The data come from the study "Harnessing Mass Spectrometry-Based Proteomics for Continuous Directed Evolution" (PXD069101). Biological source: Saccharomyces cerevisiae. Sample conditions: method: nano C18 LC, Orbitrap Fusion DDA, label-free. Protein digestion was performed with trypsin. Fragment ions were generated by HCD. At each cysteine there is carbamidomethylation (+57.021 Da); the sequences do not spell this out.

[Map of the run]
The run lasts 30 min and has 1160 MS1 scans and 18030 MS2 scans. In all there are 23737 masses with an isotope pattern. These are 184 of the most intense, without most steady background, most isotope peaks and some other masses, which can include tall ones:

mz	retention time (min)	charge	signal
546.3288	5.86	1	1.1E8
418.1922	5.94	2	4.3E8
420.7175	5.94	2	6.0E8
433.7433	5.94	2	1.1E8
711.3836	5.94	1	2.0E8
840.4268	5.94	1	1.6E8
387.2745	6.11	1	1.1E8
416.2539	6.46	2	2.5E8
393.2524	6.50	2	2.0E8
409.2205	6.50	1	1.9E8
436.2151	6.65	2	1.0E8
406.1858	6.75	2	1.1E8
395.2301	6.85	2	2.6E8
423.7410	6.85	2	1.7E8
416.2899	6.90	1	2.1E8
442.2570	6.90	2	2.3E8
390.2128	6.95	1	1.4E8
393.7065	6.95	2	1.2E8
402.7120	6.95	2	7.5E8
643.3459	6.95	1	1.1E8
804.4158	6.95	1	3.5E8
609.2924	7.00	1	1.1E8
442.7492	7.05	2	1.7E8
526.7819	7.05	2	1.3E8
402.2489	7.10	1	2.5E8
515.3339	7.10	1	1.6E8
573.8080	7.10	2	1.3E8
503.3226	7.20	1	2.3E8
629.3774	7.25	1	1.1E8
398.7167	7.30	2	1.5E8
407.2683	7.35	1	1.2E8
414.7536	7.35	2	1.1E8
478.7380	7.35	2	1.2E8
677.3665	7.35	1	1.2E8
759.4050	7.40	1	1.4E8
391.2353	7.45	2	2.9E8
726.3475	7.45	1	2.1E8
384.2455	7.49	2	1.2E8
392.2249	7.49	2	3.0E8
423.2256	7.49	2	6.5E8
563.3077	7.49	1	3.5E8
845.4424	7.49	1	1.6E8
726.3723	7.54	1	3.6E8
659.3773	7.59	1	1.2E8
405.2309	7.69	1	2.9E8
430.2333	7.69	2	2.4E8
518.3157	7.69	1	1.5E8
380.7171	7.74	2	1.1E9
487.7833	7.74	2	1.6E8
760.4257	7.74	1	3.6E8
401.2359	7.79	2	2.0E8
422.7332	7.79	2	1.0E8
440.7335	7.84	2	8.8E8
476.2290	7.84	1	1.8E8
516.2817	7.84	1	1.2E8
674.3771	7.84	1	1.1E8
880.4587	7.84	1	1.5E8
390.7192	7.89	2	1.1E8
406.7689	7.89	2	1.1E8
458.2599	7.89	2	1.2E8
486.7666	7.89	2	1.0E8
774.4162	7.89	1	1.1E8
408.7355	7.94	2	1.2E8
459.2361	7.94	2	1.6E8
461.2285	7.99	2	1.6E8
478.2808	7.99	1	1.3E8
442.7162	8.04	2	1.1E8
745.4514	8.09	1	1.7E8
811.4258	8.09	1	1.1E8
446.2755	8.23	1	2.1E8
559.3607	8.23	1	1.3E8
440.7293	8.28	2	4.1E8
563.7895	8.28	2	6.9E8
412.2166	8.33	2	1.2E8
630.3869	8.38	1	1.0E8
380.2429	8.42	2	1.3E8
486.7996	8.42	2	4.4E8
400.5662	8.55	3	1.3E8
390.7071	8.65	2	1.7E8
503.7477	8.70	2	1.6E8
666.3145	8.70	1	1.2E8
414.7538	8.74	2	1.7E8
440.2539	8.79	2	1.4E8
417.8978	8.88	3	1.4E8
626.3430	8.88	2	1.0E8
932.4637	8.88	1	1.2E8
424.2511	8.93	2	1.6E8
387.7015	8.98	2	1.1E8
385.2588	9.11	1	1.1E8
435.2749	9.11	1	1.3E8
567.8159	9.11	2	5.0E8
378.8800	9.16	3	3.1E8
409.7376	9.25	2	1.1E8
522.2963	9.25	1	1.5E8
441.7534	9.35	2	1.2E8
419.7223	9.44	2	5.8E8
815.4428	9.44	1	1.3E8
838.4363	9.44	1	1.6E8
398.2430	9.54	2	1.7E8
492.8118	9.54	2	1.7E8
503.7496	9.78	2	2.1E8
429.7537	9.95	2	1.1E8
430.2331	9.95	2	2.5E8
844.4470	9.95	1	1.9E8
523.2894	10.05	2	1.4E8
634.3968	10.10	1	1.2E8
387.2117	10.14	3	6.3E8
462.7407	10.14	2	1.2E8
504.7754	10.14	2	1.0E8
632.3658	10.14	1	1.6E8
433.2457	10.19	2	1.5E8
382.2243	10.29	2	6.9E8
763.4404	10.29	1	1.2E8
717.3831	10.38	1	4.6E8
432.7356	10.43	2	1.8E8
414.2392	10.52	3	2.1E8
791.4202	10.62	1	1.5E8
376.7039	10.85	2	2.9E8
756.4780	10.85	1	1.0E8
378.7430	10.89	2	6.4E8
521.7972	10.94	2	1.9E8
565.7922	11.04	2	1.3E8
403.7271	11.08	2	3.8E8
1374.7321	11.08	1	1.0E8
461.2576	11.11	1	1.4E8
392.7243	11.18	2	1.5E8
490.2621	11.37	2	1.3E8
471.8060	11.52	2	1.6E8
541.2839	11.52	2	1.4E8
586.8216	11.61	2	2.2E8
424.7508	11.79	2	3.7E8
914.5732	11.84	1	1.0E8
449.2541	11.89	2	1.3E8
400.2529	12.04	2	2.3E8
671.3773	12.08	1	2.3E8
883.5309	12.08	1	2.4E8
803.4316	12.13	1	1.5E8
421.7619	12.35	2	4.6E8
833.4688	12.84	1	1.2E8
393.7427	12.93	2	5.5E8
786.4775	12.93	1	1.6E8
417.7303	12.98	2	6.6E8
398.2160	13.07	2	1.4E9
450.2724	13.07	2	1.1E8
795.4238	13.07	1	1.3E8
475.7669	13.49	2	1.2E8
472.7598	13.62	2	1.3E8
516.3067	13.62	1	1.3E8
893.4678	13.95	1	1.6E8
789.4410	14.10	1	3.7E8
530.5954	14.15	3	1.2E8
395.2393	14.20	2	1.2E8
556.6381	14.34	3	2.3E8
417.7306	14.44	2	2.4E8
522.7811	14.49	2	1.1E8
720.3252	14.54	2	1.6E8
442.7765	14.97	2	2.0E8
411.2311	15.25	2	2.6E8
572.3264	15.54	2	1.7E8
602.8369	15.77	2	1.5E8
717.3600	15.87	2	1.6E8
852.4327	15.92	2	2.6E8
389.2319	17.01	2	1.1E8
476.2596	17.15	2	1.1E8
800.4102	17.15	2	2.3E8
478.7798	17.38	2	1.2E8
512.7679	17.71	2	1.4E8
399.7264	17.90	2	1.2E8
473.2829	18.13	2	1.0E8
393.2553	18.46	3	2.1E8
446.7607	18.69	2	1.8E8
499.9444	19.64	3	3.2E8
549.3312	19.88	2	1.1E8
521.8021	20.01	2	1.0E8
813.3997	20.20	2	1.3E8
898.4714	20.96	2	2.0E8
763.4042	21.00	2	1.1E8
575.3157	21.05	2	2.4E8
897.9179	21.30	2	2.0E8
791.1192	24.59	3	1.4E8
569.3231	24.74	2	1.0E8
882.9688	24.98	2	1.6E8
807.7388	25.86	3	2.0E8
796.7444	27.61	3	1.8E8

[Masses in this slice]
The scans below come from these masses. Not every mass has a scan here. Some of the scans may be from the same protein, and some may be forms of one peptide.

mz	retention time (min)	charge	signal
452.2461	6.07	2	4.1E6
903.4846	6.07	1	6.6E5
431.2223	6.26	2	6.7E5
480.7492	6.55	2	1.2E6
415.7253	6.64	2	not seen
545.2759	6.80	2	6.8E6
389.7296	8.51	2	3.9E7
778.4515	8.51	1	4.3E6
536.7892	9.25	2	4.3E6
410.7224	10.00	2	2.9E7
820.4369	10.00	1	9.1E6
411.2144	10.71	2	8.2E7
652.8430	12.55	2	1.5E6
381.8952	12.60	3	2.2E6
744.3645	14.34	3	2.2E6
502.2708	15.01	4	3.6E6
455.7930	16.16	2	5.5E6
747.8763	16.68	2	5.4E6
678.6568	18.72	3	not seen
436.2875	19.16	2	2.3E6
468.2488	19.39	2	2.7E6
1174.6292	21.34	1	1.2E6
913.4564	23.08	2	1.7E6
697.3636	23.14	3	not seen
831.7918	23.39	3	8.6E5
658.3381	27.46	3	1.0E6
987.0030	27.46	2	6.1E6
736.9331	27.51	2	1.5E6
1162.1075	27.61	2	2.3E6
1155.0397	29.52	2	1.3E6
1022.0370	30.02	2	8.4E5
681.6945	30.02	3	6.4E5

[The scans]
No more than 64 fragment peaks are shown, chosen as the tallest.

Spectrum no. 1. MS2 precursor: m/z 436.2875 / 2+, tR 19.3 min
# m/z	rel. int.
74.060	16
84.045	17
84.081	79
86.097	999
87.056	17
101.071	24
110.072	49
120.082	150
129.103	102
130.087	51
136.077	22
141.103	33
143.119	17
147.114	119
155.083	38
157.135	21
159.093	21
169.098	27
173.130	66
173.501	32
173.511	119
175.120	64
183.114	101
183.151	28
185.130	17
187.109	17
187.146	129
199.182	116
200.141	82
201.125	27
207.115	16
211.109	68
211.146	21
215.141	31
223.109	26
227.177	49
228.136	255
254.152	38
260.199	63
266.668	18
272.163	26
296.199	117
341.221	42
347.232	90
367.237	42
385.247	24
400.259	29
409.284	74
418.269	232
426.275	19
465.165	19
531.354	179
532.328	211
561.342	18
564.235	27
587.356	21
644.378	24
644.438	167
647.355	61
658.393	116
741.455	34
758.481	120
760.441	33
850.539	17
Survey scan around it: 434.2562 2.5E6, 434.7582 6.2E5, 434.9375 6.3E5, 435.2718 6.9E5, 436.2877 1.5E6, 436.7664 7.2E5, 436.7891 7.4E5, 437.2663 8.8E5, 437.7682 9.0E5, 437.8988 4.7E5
Best candidate: LNIIASLK (secure, 99%)
Source protein: Protein phosphatase PP2A regulatory subunit A (TPD3, P31383)
Peak annotations: immonium K-NH3 at 84.081 | immonium L/I at 86.097 | immonium N at 87.056 | y1-H2O at 129.103 | y1-NH3 at 130.087 | y1 at 147.114 | internal-IA-CO at 157.135 | internal-IA at 185.130 | internal-II-CO at 199.182 | a2 at 200.141 | y4-NH3++ at 201.125 | b2-NH3 at 211.109 | internal-II at 227.177 | b2 at 228.136 | internal-IAS-H2O at 254.152 | y2 at 260.199 | internal-IAS at 272.163 | b3 at 341.221 | y3 at 347.232 | internal-IIAS at 385.247 | y4-H2O at 400.259 | y4 at 418.269 | y5 at 531.354 | y6 at 644.438 | y7-NH3 at 741.455 | y7 at 758.481

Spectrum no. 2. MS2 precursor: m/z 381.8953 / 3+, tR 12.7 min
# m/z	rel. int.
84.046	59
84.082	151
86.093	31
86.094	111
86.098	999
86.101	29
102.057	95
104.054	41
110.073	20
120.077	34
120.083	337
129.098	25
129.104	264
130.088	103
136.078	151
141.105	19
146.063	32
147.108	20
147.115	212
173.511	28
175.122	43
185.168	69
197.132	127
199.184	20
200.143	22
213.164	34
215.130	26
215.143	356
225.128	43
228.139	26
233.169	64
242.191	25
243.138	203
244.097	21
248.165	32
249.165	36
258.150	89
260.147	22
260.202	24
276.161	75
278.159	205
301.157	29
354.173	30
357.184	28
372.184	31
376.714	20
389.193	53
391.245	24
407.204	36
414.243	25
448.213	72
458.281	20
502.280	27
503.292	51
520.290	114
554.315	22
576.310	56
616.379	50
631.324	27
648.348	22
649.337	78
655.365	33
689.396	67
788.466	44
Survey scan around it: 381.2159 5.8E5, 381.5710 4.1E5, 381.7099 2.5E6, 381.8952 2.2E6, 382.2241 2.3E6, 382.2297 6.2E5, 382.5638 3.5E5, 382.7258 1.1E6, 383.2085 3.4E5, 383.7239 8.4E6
Best candidate: LEIVLKGDEK (secure, 99%)
Source protein: Elongation factor 2 (EFT1, P32324)
Peak annotations: immonium E-H2O at 84.046 | immonium K-NH3 at 84.082 | immonium L/I at 86.098 | immonium E at 102.057 | y1-H2O at 129.104 | y1-NH3 at 130.088 | y1 at 147.115 | internal-IV-CO at 185.168 | internal-IV at 213.164 | a2 at 215.143 | b2-H2O at 225.128 | internal-LK at 242.191 | b2 at 243.138 | y2-H2O at 258.150 | y2 at 276.161 | internal-KGD at 301.157 | internal-LKGD at 414.243 | y4 at 448.213 | y5 at 576.310 | y6 at 689.396 | y7 at 788.466

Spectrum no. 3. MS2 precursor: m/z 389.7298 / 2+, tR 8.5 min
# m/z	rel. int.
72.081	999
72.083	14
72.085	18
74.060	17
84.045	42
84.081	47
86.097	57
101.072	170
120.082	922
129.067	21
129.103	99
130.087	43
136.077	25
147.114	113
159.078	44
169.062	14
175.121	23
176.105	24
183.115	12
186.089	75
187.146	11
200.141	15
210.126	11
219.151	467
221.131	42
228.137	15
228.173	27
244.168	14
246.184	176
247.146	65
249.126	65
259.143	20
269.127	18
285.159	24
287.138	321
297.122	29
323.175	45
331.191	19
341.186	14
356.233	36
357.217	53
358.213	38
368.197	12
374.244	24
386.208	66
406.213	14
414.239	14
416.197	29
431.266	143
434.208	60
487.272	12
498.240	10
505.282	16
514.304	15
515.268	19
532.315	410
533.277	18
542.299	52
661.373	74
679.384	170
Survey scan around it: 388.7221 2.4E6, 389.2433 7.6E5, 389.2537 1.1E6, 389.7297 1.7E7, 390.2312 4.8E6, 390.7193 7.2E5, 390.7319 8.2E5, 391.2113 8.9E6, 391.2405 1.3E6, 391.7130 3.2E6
Best candidate: VFTGQVK (secure, 99%)
Source protein: 2-isopropylmalate synthase (LEU4, P06208)
Peak annotations: immonium V at 72.081 | immonium T at 74.060 | immonium Q-NH3 at 84.045 | immonium K-NH3 at 84.081 | immonium Q at 101.072 | immonium F at 120.082 | y1-H2O at 129.103 | y1-NH3 at 130.087 | y1 at 147.114 | internal-TG at 159.078 | internal-GQ at 186.089 | internal-QV-CO at 200.141 | a2 at 219.151 | internal-FT-CO at 221.131 | internal-QV at 228.137 | y2-H2O at 228.173 | y2 at 246.184 | b2 at 247.146 | internal-FT at 249.126 | internal-TGQ-H2O at 269.127 | internal-GQV at 285.159 | internal-TGQ at 287.138 | y6-H2O++ at 331.191 | y3-H2O at 356.233 | y3-NH3 at 357.217 | y3 at 374.244 | internal-TGQV at 386.208 | y4-NH3 at 414.239 | y4 at 431.266 | internal-FTGQ at 434.208 | a5 at 505.282 | y5-H2O at 514.304 | b5-H2O at 515.268 | y5 at 532.315 | b5 at 533.277 | y6-H2O at 661.373 | y6 at 679.384

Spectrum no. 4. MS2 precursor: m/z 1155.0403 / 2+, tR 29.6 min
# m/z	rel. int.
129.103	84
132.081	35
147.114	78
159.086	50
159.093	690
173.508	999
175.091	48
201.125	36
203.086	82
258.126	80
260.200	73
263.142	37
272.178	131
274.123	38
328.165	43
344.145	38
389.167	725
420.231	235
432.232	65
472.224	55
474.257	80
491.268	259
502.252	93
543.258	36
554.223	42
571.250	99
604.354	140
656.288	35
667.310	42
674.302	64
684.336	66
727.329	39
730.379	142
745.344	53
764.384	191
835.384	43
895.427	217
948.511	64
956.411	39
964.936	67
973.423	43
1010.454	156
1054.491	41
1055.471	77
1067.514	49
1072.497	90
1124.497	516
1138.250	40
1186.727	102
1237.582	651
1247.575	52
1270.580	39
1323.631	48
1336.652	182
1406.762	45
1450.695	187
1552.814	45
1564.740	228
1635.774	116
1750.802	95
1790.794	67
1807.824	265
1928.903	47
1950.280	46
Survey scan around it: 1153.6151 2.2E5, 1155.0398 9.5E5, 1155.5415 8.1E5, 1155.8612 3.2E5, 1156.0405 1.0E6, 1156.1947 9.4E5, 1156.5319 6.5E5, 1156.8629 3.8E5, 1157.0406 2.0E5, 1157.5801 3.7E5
Best candidate: MAWIGDANNVINDMCIACLK (secure, 99%)
Source protein: Ornithine carbamoyltransferase (ARG3, P05150)
Peak annotations: y1-H2O at 129.103 | y1 at 147.114 | immonium W at 159.093 | a2 at 175.091 | b2 at 203.086 | internal-AW at 258.126 | y2 at 260.200 | internal-CI at 274.123 | internal-NNV at 328.165 | b3 at 389.167 | y3 at 420.231 | internal-WIGD at 472.224 | a4 at 474.257 | y4 at 491.268 | b4 at 502.252 | y5 at 604.354 | b6-H2O at 656.288 | b6 at 674.302 | b7-H2O at 727.329 | b7 at 745.344 | y6 at 764.384 | y7 at 895.427 | b9 at 973.423 | y8 at 1010.454 | b10-H2O at 1054.491 | b10-NH3 at 1055.471 | b10 at 1072.497 | y9 at 1124.497 | y10 at 1237.582 | y11 at 1336.652 | y12 at 1450.695 | y13 at 1564.740 | y14 at 1635.774 | y15 at 1750.802 | y16-NH3 at 1790.794 | y16 at 1807.824

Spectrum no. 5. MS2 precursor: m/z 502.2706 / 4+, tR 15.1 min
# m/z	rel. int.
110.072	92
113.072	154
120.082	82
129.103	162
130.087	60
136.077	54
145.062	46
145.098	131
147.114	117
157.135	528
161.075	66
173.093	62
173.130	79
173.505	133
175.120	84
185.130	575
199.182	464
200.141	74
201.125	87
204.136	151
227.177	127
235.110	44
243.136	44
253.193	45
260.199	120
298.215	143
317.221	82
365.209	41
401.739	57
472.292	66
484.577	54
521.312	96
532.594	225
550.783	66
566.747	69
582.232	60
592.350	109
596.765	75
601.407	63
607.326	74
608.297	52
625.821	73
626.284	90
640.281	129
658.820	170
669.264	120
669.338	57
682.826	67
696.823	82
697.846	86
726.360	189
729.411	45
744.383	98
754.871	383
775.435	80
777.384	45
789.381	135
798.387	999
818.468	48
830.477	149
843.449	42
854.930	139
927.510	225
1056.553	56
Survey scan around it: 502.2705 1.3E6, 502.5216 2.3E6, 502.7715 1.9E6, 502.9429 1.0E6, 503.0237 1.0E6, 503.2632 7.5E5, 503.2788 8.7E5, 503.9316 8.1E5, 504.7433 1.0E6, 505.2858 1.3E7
Best candidate: IALISGGGSGHEPTHAGFIGK (secure, 99%)
Source protein: Dihydroxyacetone kinase 1 (DAK1, P54838)
Peak annotations: immonium H at 110.072 | immonium F at 120.082 | y1-H2O at 129.103 | y1-NH3 at 130.087 | internal-SG at 145.062 | y1 at 147.114 | a2 at 157.135 | internal-IS-CO at 173.130 | b2 at 185.130 | internal-LI-CO at 199.182 | internal-IS at 201.125 | y2 at 204.136 | internal-LI at 227.177 | b3 at 298.215 | y3 at 317.221 | y7++ at 365.209 | y15+++ at 484.577 | y5 at 521.312 | y17+++ at 532.594 | y6 at 592.350 | y12++ at 625.821 | y13++ at 669.338 | y14++ at 697.846 | y15++ at 726.360 | y7 at 729.411 | y16++ at 754.871 | y17-H2O++ at 789.381 | y17++ at 798.387 | y18++ at 854.930 | y9 at 927.510 | y10 at 1056.553

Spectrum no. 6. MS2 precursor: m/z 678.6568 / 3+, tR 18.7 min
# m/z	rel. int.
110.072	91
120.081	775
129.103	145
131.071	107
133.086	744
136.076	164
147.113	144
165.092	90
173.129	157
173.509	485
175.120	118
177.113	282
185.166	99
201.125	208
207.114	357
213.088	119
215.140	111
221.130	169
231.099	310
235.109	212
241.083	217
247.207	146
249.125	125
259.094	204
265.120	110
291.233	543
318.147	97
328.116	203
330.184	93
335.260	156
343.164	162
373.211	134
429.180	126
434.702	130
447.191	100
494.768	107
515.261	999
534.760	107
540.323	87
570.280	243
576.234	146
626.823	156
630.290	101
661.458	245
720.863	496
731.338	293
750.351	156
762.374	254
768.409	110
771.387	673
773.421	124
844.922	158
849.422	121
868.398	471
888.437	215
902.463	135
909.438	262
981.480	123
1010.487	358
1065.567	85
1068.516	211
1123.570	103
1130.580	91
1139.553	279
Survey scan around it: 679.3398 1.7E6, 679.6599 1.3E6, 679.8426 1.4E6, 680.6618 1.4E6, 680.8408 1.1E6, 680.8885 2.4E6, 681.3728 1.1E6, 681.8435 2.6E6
Best candidate: EESFTSTIASLHTDPNER (secure, 99%)
Source protein: MICOS subunit MIC26 (MIC26, P50087)
Peak annotations: immonium H at 110.072 | immonium F at 120.081 | internal-SL-CO at 173.129 | y1 at 175.120 | internal-SL at 201.125 | internal-SF-CO at 207.114 | internal-DP at 213.088 | internal-TI at 215.140 | internal-FT-CO at 221.130 | a2 at 231.099 | internal-SF at 235.109 | b2-H2O at 241.083 | internal-FT at 249.125 | b2 at 259.094 | b3-H2O at 328.116 | internal-STIA at 373.211 | y7++ at 434.702 | y4 at 515.261 | y9++ at 534.760 | y10++ at 570.280 | b5-H2O at 576.234 | y11++ at 626.823 | y5 at 630.290 | y13++ at 720.863 | y6 at 731.338 | y14++ at 771.387 | y15++ at 844.922 | y7 at 868.398 | y16++ at 888.437 | y8 at 981.480 | y9 at 1068.516 | y10 at 1139.553

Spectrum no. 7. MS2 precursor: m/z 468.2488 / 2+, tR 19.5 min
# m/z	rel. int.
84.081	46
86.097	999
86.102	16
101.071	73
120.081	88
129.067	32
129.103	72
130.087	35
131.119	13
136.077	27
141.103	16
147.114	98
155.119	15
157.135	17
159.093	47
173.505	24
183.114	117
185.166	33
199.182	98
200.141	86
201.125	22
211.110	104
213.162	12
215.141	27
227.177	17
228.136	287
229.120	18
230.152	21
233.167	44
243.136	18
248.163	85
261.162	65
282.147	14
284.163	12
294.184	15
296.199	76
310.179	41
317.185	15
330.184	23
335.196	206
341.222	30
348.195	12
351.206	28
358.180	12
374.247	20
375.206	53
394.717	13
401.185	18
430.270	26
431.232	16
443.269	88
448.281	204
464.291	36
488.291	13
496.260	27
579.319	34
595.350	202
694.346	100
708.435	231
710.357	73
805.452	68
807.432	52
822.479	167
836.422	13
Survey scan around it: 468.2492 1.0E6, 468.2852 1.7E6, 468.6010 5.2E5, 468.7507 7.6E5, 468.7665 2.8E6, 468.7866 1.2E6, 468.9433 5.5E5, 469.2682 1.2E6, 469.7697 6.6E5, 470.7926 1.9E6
Best candidate: GALDDLGFK (secure, 99%)
Source protein: Glycogen phosphorylase (GPH1, P06738)
Peak annotations: immonium K-NH3 at 84.081 | immonium L/I at 86.097 | a2 at 101.071 | immonium F at 120.081 | b2 at 129.067 | y1-H2O at 129.103 | y1-NH3 at 130.087 | y1 at 147.114 | y2 at 294.184 | y3 at 351.206 | y4 at 464.291 | y5 at 579.319 | y6 at 694.346 | y7 at 807.432

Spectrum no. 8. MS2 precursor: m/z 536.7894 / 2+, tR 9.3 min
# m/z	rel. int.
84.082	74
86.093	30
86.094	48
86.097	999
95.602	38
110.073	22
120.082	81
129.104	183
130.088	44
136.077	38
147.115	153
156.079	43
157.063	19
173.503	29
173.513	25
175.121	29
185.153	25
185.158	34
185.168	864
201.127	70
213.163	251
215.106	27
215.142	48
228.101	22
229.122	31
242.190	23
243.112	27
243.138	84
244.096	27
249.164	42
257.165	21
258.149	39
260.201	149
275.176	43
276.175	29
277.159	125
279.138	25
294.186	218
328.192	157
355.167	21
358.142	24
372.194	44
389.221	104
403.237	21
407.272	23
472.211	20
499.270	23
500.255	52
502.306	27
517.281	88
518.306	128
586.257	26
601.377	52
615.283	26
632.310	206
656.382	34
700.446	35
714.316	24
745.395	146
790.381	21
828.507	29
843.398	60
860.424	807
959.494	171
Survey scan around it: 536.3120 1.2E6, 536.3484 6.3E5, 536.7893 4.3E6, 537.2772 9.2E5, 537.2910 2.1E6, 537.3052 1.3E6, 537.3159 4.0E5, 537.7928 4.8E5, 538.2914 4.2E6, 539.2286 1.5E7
Best candidate: IVDIDQNQK (secure, 99%)
Source protein: Thiamine thiazole synthase (THI4, P32318)
Peak annotations: immonium K-NH3 at 84.082 | immonium L/I at 86.097 | y1-H2O at 129.104 | y1-NH3 at 130.088 | y1 at 147.115 | a2 at 185.168 | internal-DI-CO at 201.127 | b2 at 213.163 | internal-VD at 215.106 | internal-DI at 229.122 | internal-QN at 243.112 | internal-DQ at 244.096 | y2-H2O at 257.165 | y2-NH3 at 258.149 | y2 at 275.176 | b3 at 328.192 | internal-DQN at 358.142 | y3-NH3 at 372.194 | y3 at 389.221 | internal-DIDQ at 472.211 | y4-H2O at 499.270 | y4-NH3 at 500.255 | y4 at 517.281 | y5-NH3 at 615.283 | y5 at 632.310 | y6 at 745.395 | y7-NH3 at 843.398 | y7 at 860.424 | y8 at 959.494

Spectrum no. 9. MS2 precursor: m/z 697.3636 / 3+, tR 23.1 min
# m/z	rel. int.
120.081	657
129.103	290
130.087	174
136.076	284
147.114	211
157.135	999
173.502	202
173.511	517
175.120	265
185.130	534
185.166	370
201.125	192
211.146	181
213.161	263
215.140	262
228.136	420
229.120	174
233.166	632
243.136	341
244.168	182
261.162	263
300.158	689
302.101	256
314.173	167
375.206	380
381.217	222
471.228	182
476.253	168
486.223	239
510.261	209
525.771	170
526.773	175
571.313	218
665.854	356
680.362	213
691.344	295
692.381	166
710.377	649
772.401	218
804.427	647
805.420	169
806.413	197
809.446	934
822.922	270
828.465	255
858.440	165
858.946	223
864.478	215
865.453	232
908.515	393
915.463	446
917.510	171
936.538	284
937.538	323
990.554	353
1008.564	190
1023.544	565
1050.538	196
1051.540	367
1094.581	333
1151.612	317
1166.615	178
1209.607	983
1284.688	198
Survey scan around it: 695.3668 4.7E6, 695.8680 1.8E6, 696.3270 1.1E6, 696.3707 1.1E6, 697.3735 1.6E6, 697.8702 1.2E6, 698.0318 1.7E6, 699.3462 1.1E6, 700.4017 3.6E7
Best candidate: LFNATCVEDLVTRPPTEK (secure, 99%)
Source protein: Thiamine thiazole synthase (THI4, P32318)
Peak annotations: immonium F at 120.081 | y1-H2O at 129.103 | y1-NH3 at 130.087 | y1 at 147.114 | y4-NH3++ at 229.120 | a2 at 233.166 | b2 at 261.162 | b3 at 375.206 | y5 at 571.313 | y12++ at 692.381 | y13++ at 772.401 | y14++ at 822.922 | y7 at 828.465 | y15++ at 858.440 | y15++ isotope at 858.946 | y16++ at 915.463 | y11 at 1284.688

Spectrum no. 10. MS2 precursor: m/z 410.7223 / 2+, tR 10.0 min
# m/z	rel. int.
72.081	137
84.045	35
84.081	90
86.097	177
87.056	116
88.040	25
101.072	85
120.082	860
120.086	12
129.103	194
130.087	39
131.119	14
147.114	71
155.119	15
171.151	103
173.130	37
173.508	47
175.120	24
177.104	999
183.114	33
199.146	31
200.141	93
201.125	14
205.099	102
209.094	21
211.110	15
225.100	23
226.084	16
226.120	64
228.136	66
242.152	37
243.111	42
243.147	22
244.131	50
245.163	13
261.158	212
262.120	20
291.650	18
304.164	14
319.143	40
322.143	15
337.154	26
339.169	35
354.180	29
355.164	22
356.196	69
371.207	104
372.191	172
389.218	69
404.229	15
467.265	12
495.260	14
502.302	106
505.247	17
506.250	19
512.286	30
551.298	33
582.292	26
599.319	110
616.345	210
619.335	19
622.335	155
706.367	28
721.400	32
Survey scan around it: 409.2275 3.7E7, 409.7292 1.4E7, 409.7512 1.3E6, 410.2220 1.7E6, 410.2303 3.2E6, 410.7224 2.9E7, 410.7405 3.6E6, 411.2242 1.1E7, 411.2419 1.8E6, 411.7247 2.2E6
Best candidate: GFNLQNK (secure, 99%)
Source protein: 2-isopropylmalate synthase (LEU4, P06208)
Peak annotations: immonium Q-NH3 at 84.045 | immonium K-NH3 at 84.081 | immonium L/I at 86.097 | immonium N at 87.056 | immonium Q at 101.072 | immonium F at 120.082 | y1-H2O at 129.103 | y1-NH3 at 130.087 | y1 at 147.114 | a2 at 177.104 | internal-NL-CO at 200.141 | b2 at 205.099 | internal-NL at 228.136 | internal-LQ at 242.152 | internal-QN at 243.111 | y2-H2O at 243.147 | y2-NH3 at 244.131 | y2 at 261.158 | internal-FN at 262.120 | b3 at 319.143 | internal-NLQ at 356.196 | y3-H2O at 371.207 | y3-NH3 at 372.191 | y3 at 389.218 | y4 at 502.302 | y5-NH3 at 599.319 | y5 at 616.345
Apparently also in the isolation window: VVAFQTR (2+, m/z 410.74): y1 at 175.120 | b2 at 199.146 | y3 at 404.229 | y4 at 551.298 | y5 at 622.335 | y6 at 721.400

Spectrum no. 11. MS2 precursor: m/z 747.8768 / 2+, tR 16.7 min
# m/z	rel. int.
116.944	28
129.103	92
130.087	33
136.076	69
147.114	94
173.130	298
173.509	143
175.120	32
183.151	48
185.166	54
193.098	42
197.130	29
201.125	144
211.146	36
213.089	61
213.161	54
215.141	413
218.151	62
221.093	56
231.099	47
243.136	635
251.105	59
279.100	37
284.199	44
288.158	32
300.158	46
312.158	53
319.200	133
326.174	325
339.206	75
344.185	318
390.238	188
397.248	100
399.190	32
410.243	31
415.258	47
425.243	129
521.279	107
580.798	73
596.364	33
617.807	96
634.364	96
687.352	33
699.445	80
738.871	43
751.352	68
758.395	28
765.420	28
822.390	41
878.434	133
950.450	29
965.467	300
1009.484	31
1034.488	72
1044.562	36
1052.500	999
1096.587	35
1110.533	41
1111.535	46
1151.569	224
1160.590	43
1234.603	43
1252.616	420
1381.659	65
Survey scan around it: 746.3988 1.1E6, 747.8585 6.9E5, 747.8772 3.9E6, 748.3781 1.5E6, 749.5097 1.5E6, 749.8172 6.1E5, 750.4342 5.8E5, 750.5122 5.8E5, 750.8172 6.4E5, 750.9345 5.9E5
Best candidate: IETVSSEDLMATAK (secure, 99%)
Source protein: Saccharopine dehydrogenase [NADP(+), L-glutamate-forming] (LYS9, P38999)
Peak annotations: y1-H2O at 129.103 | y1-NH3 at 130.087 | y1 at 147.114 | y2-NH3 at 201.125 | internal-ET-H2O at 213.089 | a2 at 215.141 | y2 at 218.151 | internal-ET at 231.099 | b2 at 243.136 | internal-TVS at 288.158 | y3 at 319.200 | b3-H2O at 326.174 | b3 at 344.185 | y4 at 390.238 | b4-H2O at 425.243 | y5 at 521.279 | y12-H2O++ at 617.807 | y6 at 634.364 | parent-H2O++ at 738.871 | y8 at 878.434 | y9 at 965.467 | y10-H2O at 1034.488 | y10 at 1052.500 | y11 at 1151.569 | y12-H2O at 1234.603 | y12 at 1252.616 | y13 at 1381.659

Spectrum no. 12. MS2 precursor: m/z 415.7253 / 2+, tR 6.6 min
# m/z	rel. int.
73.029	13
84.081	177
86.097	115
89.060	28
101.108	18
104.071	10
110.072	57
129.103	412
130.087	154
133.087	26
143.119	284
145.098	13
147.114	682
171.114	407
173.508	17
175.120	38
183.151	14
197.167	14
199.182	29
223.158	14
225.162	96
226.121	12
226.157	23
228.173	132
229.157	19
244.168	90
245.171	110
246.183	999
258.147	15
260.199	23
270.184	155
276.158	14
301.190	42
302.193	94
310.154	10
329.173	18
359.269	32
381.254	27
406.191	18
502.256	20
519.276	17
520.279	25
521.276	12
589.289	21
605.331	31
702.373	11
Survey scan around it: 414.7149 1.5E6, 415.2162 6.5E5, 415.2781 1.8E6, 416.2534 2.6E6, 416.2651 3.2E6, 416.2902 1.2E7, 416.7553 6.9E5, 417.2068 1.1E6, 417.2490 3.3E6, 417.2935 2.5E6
Best candidate: none found

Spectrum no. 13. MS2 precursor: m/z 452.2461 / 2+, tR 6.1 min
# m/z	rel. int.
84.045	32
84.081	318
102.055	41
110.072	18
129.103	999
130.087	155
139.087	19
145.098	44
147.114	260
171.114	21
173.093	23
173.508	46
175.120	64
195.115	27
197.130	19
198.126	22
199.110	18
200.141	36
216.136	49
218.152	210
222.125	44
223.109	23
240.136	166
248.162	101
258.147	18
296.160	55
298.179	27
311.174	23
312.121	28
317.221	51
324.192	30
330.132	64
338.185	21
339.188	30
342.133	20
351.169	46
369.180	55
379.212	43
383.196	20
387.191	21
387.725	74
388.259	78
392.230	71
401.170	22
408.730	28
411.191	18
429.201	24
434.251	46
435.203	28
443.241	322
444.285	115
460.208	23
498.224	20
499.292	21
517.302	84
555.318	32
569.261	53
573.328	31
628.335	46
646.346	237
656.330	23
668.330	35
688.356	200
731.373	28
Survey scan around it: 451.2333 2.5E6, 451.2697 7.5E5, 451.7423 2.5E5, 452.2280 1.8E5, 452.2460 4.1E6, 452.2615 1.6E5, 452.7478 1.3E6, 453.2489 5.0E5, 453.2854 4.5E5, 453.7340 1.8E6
Best candidate: SKDEPVTK (secure, 99%)
Source protein: Dihydroxyacetone kinase 1 (DAK1, P54838)
Peak annotations: immonium E-H2O at 84.045 | immonium K-NH3 at 84.081 | immonium E at 102.055 | y1-H2O at 129.103 | y1-NH3 at 130.087 | y1 at 147.114 | b2-H2O at 198.126 | b2-NH3 at 199.110 | b2 at 216.136 | y2 at 248.162 | internal-PVT at 298.179 | internal-DEP at 342.133 | y7++ at 408.730 | parent-H2O++ at 443.241 | y4 at 444.285 | b4 at 460.208 | y5-H2O at 555.318 | y5 at 573.328 | a6 at 628.335 | b6 at 656.330 | y6 at 688.356

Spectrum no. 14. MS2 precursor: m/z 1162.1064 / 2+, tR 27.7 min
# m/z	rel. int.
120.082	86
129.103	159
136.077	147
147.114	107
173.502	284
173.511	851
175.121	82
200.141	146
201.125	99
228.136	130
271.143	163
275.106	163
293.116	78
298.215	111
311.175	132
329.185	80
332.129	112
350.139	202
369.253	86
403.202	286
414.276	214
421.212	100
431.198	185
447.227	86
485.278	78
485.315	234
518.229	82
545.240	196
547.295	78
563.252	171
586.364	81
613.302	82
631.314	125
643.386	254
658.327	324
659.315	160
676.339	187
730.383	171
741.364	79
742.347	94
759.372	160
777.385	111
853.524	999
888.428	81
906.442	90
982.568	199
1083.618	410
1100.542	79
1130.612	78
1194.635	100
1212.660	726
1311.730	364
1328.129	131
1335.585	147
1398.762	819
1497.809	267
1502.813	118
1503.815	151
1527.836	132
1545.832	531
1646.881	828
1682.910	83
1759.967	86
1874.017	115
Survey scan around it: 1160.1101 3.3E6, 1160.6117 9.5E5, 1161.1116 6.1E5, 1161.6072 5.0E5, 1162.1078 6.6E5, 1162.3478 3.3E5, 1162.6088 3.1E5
Best candidate: unidentified

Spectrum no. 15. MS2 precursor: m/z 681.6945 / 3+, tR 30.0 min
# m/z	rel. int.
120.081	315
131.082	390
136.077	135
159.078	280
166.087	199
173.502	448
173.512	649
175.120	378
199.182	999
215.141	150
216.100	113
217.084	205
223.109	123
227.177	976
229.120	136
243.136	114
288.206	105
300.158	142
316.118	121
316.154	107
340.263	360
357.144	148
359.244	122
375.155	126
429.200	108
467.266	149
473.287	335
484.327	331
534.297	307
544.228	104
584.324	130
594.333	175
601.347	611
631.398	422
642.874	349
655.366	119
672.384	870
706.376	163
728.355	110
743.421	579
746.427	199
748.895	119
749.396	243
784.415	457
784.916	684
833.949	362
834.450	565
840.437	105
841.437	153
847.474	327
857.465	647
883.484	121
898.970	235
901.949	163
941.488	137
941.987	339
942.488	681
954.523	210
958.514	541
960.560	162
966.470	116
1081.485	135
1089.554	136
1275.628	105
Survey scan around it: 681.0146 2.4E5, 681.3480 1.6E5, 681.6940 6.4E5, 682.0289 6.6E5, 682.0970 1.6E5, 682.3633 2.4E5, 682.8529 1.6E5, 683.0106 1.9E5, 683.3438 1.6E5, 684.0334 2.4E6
Best candidate: LIILDEADAMTNAAQNALR (secure, 99%)
Source protein: Replication factor C subunit 3 (RFC3, P38629)
Peak annotations: y1 at 175.120 | a2 at 199.182 | internal-TN at 216.100 | b2 at 227.177 | internal-LD at 229.120 | y2 at 288.206 | internal-DEA at 316.118 | b3 at 340.263 | y3 at 359.244 | internal-LDEA at 429.200 | y4 at 473.287 | y5-NH3 at 584.324 | y5 at 601.347 | y6 at 672.384 | y7 at 743.421 | y8-NH3 at 840.437 | y8 at 857.465 | b8 at 883.484 | y9-NH3 at 941.488 | b9 at 954.523 | y9 at 958.514 | y10 at 1089.554 | y12 at 1275.628

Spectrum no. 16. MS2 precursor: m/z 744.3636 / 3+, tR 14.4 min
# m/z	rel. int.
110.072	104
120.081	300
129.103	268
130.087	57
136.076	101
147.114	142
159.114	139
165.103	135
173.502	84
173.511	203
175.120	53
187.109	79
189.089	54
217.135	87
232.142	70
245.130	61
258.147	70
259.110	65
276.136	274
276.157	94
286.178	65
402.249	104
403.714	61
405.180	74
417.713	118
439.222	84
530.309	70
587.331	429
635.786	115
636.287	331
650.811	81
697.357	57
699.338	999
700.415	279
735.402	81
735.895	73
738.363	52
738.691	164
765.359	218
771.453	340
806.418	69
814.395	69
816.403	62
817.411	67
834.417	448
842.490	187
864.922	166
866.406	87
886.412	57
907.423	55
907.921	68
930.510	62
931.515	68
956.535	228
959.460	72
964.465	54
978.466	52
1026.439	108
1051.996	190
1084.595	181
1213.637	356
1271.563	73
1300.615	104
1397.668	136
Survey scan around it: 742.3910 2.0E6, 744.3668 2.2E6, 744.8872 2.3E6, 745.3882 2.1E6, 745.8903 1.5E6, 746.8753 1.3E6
Best candidate: KGESTPPHPPENLSSSFYEK (probable, 90%)
Source protein: Aspartokinase (HOM3, P10869)
Peak annotations: immonium H at 110.072 | immonium F at 120.081 | y1-H2O at 129.103 | y1-NH3 at 130.087 | immonium Y at 136.076 | y1 at 147.114 | y2-H2O at 258.147 | y2 at 276.157 | b8++ at 417.713 | y3 at 439.222 | y11++ at 650.811 | b7 at 697.357 | y12++ at 699.338 | parent-H2O+++ at 738.363 | parent-NH3+++ at 738.691 | a8 at 806.418 | b16-H2O++ at 814.395 | b8 at 834.417 | y15++ at 864.922 | b18++ at 978.466 | y19++ at 1051.996 | y11 at 1300.615 | y12 at 1397.668

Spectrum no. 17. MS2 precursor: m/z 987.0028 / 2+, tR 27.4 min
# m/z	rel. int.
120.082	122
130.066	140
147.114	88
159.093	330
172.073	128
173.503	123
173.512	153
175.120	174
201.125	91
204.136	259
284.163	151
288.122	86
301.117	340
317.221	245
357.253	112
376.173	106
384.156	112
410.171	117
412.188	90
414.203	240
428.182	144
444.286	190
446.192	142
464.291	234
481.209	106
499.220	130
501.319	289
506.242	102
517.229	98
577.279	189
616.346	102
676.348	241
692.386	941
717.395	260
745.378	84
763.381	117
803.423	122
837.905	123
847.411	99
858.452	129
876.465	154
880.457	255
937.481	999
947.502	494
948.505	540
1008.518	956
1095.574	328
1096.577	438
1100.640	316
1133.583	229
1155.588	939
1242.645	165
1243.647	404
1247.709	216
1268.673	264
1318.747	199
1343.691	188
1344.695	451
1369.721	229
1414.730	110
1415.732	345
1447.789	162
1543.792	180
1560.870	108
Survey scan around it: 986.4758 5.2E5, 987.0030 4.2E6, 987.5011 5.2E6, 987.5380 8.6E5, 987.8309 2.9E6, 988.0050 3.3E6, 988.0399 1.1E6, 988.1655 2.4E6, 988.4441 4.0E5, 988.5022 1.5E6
Best candidate: ISTEGAATFFGAQPMFLGK (secure, 99%)
Source protein: Ornithine carbamoyltransferase (ARG3, P05150)
Peak annotations: immonium F at 120.082 | y1 at 147.114 | b2 at 201.125 | y2 at 204.136 | b3-H2O at 284.163 | internal-TEG at 288.122 | y3 at 317.221 | internal-PMF at 376.173 | y4 at 464.291 | y6 at 692.386 | y15-NH3++ at 763.381 | y7-NH3 at 803.423 | y9 at 948.505 | y10 at 1095.574 | y10 isotope at 1096.577 | y11 at 1242.645 | y12 at 1343.691 | y13 at 1414.730
Apparently also in the isolation window: NGELLEAFGSGTAAIVSPIK (2+, m/z 987.54): b2 at 172.073 | b3 at 301.117 | y3 at 357.253 | b4 at 414.203 | y4 at 444.286 | y12 at 1100.640 | y13 at 1247.709 | y14 at 1318.747 | y15 at 1447.789 | y16 at 1560.870

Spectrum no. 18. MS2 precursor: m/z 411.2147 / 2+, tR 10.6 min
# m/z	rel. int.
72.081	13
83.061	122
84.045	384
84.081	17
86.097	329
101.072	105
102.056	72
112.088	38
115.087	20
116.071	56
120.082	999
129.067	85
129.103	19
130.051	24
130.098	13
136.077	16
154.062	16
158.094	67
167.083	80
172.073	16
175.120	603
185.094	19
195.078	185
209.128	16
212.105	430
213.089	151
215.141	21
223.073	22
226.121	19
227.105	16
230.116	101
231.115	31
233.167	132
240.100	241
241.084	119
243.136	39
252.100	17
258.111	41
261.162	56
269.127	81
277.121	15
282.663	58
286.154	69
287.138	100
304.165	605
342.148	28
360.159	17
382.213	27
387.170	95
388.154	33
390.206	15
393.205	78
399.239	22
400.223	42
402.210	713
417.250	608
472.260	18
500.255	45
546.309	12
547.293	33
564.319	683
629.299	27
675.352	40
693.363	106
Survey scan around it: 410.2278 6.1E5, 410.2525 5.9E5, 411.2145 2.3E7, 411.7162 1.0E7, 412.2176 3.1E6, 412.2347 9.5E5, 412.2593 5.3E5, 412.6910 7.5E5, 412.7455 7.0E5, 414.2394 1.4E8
Best candidate: DPSALYR (favoured, 75%)
Source protein: Ribosome biogenesis protein UTP30 (UTP30, P36144), if the peptide is right
Peak annotations: immonium L/I at 86.097 | immonium R-NH3 at 112.088 | immonium Y at 136.077 | y1-NH3 at 158.094 | y1 at 175.120 | a2 at 185.094 | b2-H2O at 195.078 | b2 at 213.089 | parent-H2O++ at 402.210 | b6-H2O at 629.299

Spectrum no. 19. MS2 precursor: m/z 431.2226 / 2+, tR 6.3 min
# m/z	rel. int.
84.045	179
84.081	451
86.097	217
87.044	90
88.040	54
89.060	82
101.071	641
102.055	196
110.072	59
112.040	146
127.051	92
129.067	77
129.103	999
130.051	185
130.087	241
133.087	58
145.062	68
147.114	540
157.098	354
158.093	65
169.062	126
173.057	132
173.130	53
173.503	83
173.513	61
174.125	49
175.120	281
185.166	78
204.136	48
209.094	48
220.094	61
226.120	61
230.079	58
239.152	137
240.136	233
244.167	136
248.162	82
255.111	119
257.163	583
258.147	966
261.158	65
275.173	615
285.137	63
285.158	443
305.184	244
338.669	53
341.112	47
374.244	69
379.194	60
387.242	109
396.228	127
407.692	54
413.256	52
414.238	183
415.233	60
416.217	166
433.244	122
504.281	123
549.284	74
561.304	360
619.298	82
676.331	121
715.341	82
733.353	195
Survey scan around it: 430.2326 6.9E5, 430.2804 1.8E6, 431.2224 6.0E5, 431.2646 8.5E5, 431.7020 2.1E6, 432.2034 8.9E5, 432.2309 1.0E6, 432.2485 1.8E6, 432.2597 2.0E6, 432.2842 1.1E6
Best candidate: NKDDLEK (probable, 90%)
Source protein: Eukaryotic translation initiation factor 3 subunit A (RPG1, P38249)
Peak annotations: immonium E-H2O at 84.045 | immonium K-NH3 at 84.081 | immonium L/I at 86.097 | immonium D at 88.040 | immonium E at 102.055 | y1-H2O at 129.103 | y1-NH3 at 130.087 | y1 at 147.114 | b2-NH3 at 226.120 | y2-H2O at 258.147 | b5-NH3++ at 285.137 | y5 at 619.298

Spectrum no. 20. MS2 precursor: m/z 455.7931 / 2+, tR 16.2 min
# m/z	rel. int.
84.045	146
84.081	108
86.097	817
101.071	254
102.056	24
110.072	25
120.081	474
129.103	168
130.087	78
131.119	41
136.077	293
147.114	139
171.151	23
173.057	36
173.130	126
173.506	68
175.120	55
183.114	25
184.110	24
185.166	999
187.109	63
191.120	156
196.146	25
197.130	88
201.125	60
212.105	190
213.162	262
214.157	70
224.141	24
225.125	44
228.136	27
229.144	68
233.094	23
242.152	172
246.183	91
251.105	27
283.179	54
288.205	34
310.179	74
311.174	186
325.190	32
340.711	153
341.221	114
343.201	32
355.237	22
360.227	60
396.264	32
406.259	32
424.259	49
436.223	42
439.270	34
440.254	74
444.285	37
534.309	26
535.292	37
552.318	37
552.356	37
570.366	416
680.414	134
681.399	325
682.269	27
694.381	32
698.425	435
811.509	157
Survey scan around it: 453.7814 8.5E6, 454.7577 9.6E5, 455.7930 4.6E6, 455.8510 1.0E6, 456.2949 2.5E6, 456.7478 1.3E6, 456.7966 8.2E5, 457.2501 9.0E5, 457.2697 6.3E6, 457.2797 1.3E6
Best candidate: VLQLPNVK (secure, 99%)
Source protein: Thiamine thiazole synthase (THI4, P32318)
Peak annotations: immonium Q-NH3 at 84.045 | immonium K-NH3 at 84.081 | immonium L/I at 86.097 | immonium Q at 101.071 | y1-H2O at 129.103 | y1-NH3 at 130.087 | y1 at 147.114 | internal-PN-CO at 184.110 | a2 at 185.166 | internal-PN at 212.105 | b2 at 213.162 | internal-LQ-CO at 214.157 | y4++ at 229.144 | internal-LQ at 242.152 | y2 at 246.183 | internal-PNV at 311.174 | internal-LPN at 325.190 | b3 at 341.221 | y3-NH3 at 343.201 | internal-LQL at 355.237 | y3 at 360.227 | y7++ at 406.259 | internal-LPNV at 424.259 | y4-H2O at 439.270 | y4-NH3 at 440.254 | y5 at 570.366 | y6-NH3 at 681.399 | y6 at 698.425 | y7 at 811.509

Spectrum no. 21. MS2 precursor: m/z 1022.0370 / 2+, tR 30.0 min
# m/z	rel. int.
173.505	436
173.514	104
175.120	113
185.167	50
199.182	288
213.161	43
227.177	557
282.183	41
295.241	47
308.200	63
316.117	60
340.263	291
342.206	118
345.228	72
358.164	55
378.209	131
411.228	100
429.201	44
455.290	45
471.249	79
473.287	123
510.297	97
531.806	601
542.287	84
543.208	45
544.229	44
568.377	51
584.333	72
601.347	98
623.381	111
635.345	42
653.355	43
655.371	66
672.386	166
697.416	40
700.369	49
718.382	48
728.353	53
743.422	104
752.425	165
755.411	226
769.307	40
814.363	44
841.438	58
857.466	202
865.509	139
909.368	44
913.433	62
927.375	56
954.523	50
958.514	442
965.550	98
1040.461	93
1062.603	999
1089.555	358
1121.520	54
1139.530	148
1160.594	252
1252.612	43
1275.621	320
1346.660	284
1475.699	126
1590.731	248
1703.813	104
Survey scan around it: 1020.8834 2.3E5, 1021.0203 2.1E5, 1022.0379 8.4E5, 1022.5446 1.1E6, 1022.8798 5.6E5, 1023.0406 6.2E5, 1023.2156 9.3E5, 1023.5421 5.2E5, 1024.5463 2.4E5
Same neutral mass as scan 15, in a different charge state and at about the same time. Recurring here: scan 15's y4, y5, y6, y7, y8, y9, y10 and y12.
Best candidate: LIILDEADAMTNAAQNALR (secure, 99%)
Source protein: Replication factor C subunit 3 (RFC3, P38629)
Peak annotations: y1 at 175.120 | a2 at 199.182 | b2 at 227.177 | internal-DEA at 316.117 | b3 at 340.263 | internal-ILD at 342.206 | internal-LDE at 358.164 | internal-LDEA at 429.201 | internal-IILD at 455.290 | y9-NH3++ at 471.249 | y4 at 473.287 | b5 at 568.377 | y5 at 601.347 | y6 at 672.386 | b6 at 697.416 | y7 at 743.422 | y8 at 857.466 | b9 at 954.523 | y9 at 958.514 | y10 at 1089.555 | y11 at 1160.594 | y12 at 1275.621 | y13 at 1346.660 | y14 at 1475.699 | y15 at 1590.731 | y16 at 1703.813

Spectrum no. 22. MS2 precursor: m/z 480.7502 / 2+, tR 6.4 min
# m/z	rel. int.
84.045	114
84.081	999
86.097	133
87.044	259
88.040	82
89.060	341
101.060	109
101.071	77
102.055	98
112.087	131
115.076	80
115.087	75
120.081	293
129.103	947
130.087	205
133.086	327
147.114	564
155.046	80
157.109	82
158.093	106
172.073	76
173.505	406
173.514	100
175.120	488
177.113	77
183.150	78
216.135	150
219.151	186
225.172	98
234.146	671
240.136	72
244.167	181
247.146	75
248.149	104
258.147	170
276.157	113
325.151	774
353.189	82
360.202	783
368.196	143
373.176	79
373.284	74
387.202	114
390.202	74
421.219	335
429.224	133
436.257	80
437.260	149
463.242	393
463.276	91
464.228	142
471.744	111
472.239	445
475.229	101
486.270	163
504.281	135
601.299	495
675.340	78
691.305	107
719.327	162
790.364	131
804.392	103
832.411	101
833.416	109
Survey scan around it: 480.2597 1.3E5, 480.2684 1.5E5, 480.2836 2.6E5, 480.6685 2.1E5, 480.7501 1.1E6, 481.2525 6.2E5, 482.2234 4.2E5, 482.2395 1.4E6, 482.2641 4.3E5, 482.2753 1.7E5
Best candidate: RISEN[+0.9840]GQR (secure, 99%)
Source protein: Small ribosomal subunit protein eS19A (RPS19A, P07280) (or a close relative)
Peak annotations: immonium E-H2O at 84.045 | immonium L/I at 86.097 | immonium Q at 101.071 | immonium E at 102.055 | immonium R-NH3 at 112.087 | y1-H2O at 157.109 | y1-NH3 at 158.093 | y1 at 175.120 | y3 at 360.202 | parent-H2O++ at 471.744 | parent-NH3++ at 472.239 | y4 at 475.229 | b4 at 486.270 | b5 at 601.299 | y6 at 691.305 | y7 at 804.392

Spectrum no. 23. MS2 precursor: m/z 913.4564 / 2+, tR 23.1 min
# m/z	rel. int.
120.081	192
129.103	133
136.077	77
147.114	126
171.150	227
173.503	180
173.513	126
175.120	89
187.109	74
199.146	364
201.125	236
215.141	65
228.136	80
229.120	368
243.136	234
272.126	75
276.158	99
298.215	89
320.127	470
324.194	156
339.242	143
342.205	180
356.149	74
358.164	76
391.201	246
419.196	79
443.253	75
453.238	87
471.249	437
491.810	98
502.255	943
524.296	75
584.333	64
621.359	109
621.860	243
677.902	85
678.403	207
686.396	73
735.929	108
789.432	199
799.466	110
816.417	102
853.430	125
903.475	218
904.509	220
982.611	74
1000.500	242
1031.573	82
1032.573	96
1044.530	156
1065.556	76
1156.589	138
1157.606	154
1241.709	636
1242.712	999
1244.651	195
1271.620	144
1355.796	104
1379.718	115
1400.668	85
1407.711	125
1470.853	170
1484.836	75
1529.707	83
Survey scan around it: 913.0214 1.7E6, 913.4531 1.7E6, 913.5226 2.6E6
Best candidate: FGDVYSIDINSIPEEK (secure, 99%)
Source protein: tRNA (guanine-N(7)-)-methyltransferase non-catalytic subunit TRM82 (TRM82, Q03774)
Peak annotations: immonium F at 120.081 | y1-H2O at 129.103 | immonium Y at 136.077 | y1 at 147.114 | internal-GDV at 272.126 | y2 at 276.158 | b3 at 320.127 | internal-IDI at 342.205 | internal-PEE at 356.149 | a4 at 391.201 | b4 at 419.196 | y4 at 502.255 | y7 at 816.417 | y9 at 1044.530 | y10 at 1157.606 | y11 at 1244.651 | y12 at 1407.711

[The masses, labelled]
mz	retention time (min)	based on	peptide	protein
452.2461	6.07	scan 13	SKDEPVTK	DAK1
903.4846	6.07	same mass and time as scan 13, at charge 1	SKDEPVTK	DAK1
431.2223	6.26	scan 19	NKDDLEK	RPG1
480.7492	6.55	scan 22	RISEN[+0.9840]GQR	RPS19A (or a close relative)
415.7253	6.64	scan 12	no label	-
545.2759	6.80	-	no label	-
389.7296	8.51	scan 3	VFTGQVK	LEU4
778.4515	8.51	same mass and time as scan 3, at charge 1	VFTGQVK	LEU4
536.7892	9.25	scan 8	IVDIDQNQK	THI4
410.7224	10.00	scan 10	GFNLQNK	LEU4
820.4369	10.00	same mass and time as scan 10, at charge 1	GFNLQNK	LEU4
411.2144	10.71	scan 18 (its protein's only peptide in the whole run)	DPSALYR (uncertain)	UTP30, if the peptide is right (rests on one peptide)
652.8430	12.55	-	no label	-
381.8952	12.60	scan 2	LEIVLKGDEK	EFT1
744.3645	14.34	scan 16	KGESTPPHPPENLSSSFYEK	HOM3
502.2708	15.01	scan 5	IALISGGGSGHEPTHAGFIGK	DAK1
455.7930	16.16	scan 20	VLQLPNVK	THI4
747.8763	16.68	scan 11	IETVSSEDLMATAK	LYS9
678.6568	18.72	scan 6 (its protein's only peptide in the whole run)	EESFTSTIASLHTDPNER	MIC26 (rests on one peptide)
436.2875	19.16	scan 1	LNIIASLK	TPD3
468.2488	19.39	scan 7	GALDDLGFK	GPH1
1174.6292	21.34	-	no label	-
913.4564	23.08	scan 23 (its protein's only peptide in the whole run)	FGDVYSIDINSIPEEK	TRM82 (rests on one peptide)
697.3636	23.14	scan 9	LFNATCVEDLVTRPPTEK	THI4
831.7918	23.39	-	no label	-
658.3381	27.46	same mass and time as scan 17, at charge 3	ISTEGAATFFGAQPMFLGK	ARG3
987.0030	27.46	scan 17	ISTEGAATFFGAQPMFLGK	ARG3
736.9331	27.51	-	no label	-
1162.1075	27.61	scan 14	no label	-
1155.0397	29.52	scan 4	MAWIGDANNVINDMCIACLK	ARG3
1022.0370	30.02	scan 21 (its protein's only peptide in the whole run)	LIILDEADAMTNAAQNALR	RFC3 (rests on one peptide)
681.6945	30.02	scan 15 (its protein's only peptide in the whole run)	LIILDEADAMTNAAQNALR	RFC3 (rests on one peptide)

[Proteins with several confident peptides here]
- Scans 3 and 10: 2 peptides of 2-isopropylmalate synthase (LEU4, P06208). These scans cover residues 376-382 and 496-502 of its 619 residues.
- Scans 4 and 17: 2 peptides of Ornithine carbamoyltransferase (ARG3, P05150). These scans cover residues 72-90 and 177-196 of its 338 residues.
- Scans 5 and 13: 2 peptides of Dihydroxyacetone kinase 1 (DAK1, P54838). These scans cover residues 44-64 and 481-488 of its 584 residues.
- Scans 8, 9 and 20: 3 peptides of Thiamine thiazole synthase (THI4, P32318). These scans cover residues 156-181 and 249-257 of its 326 residues.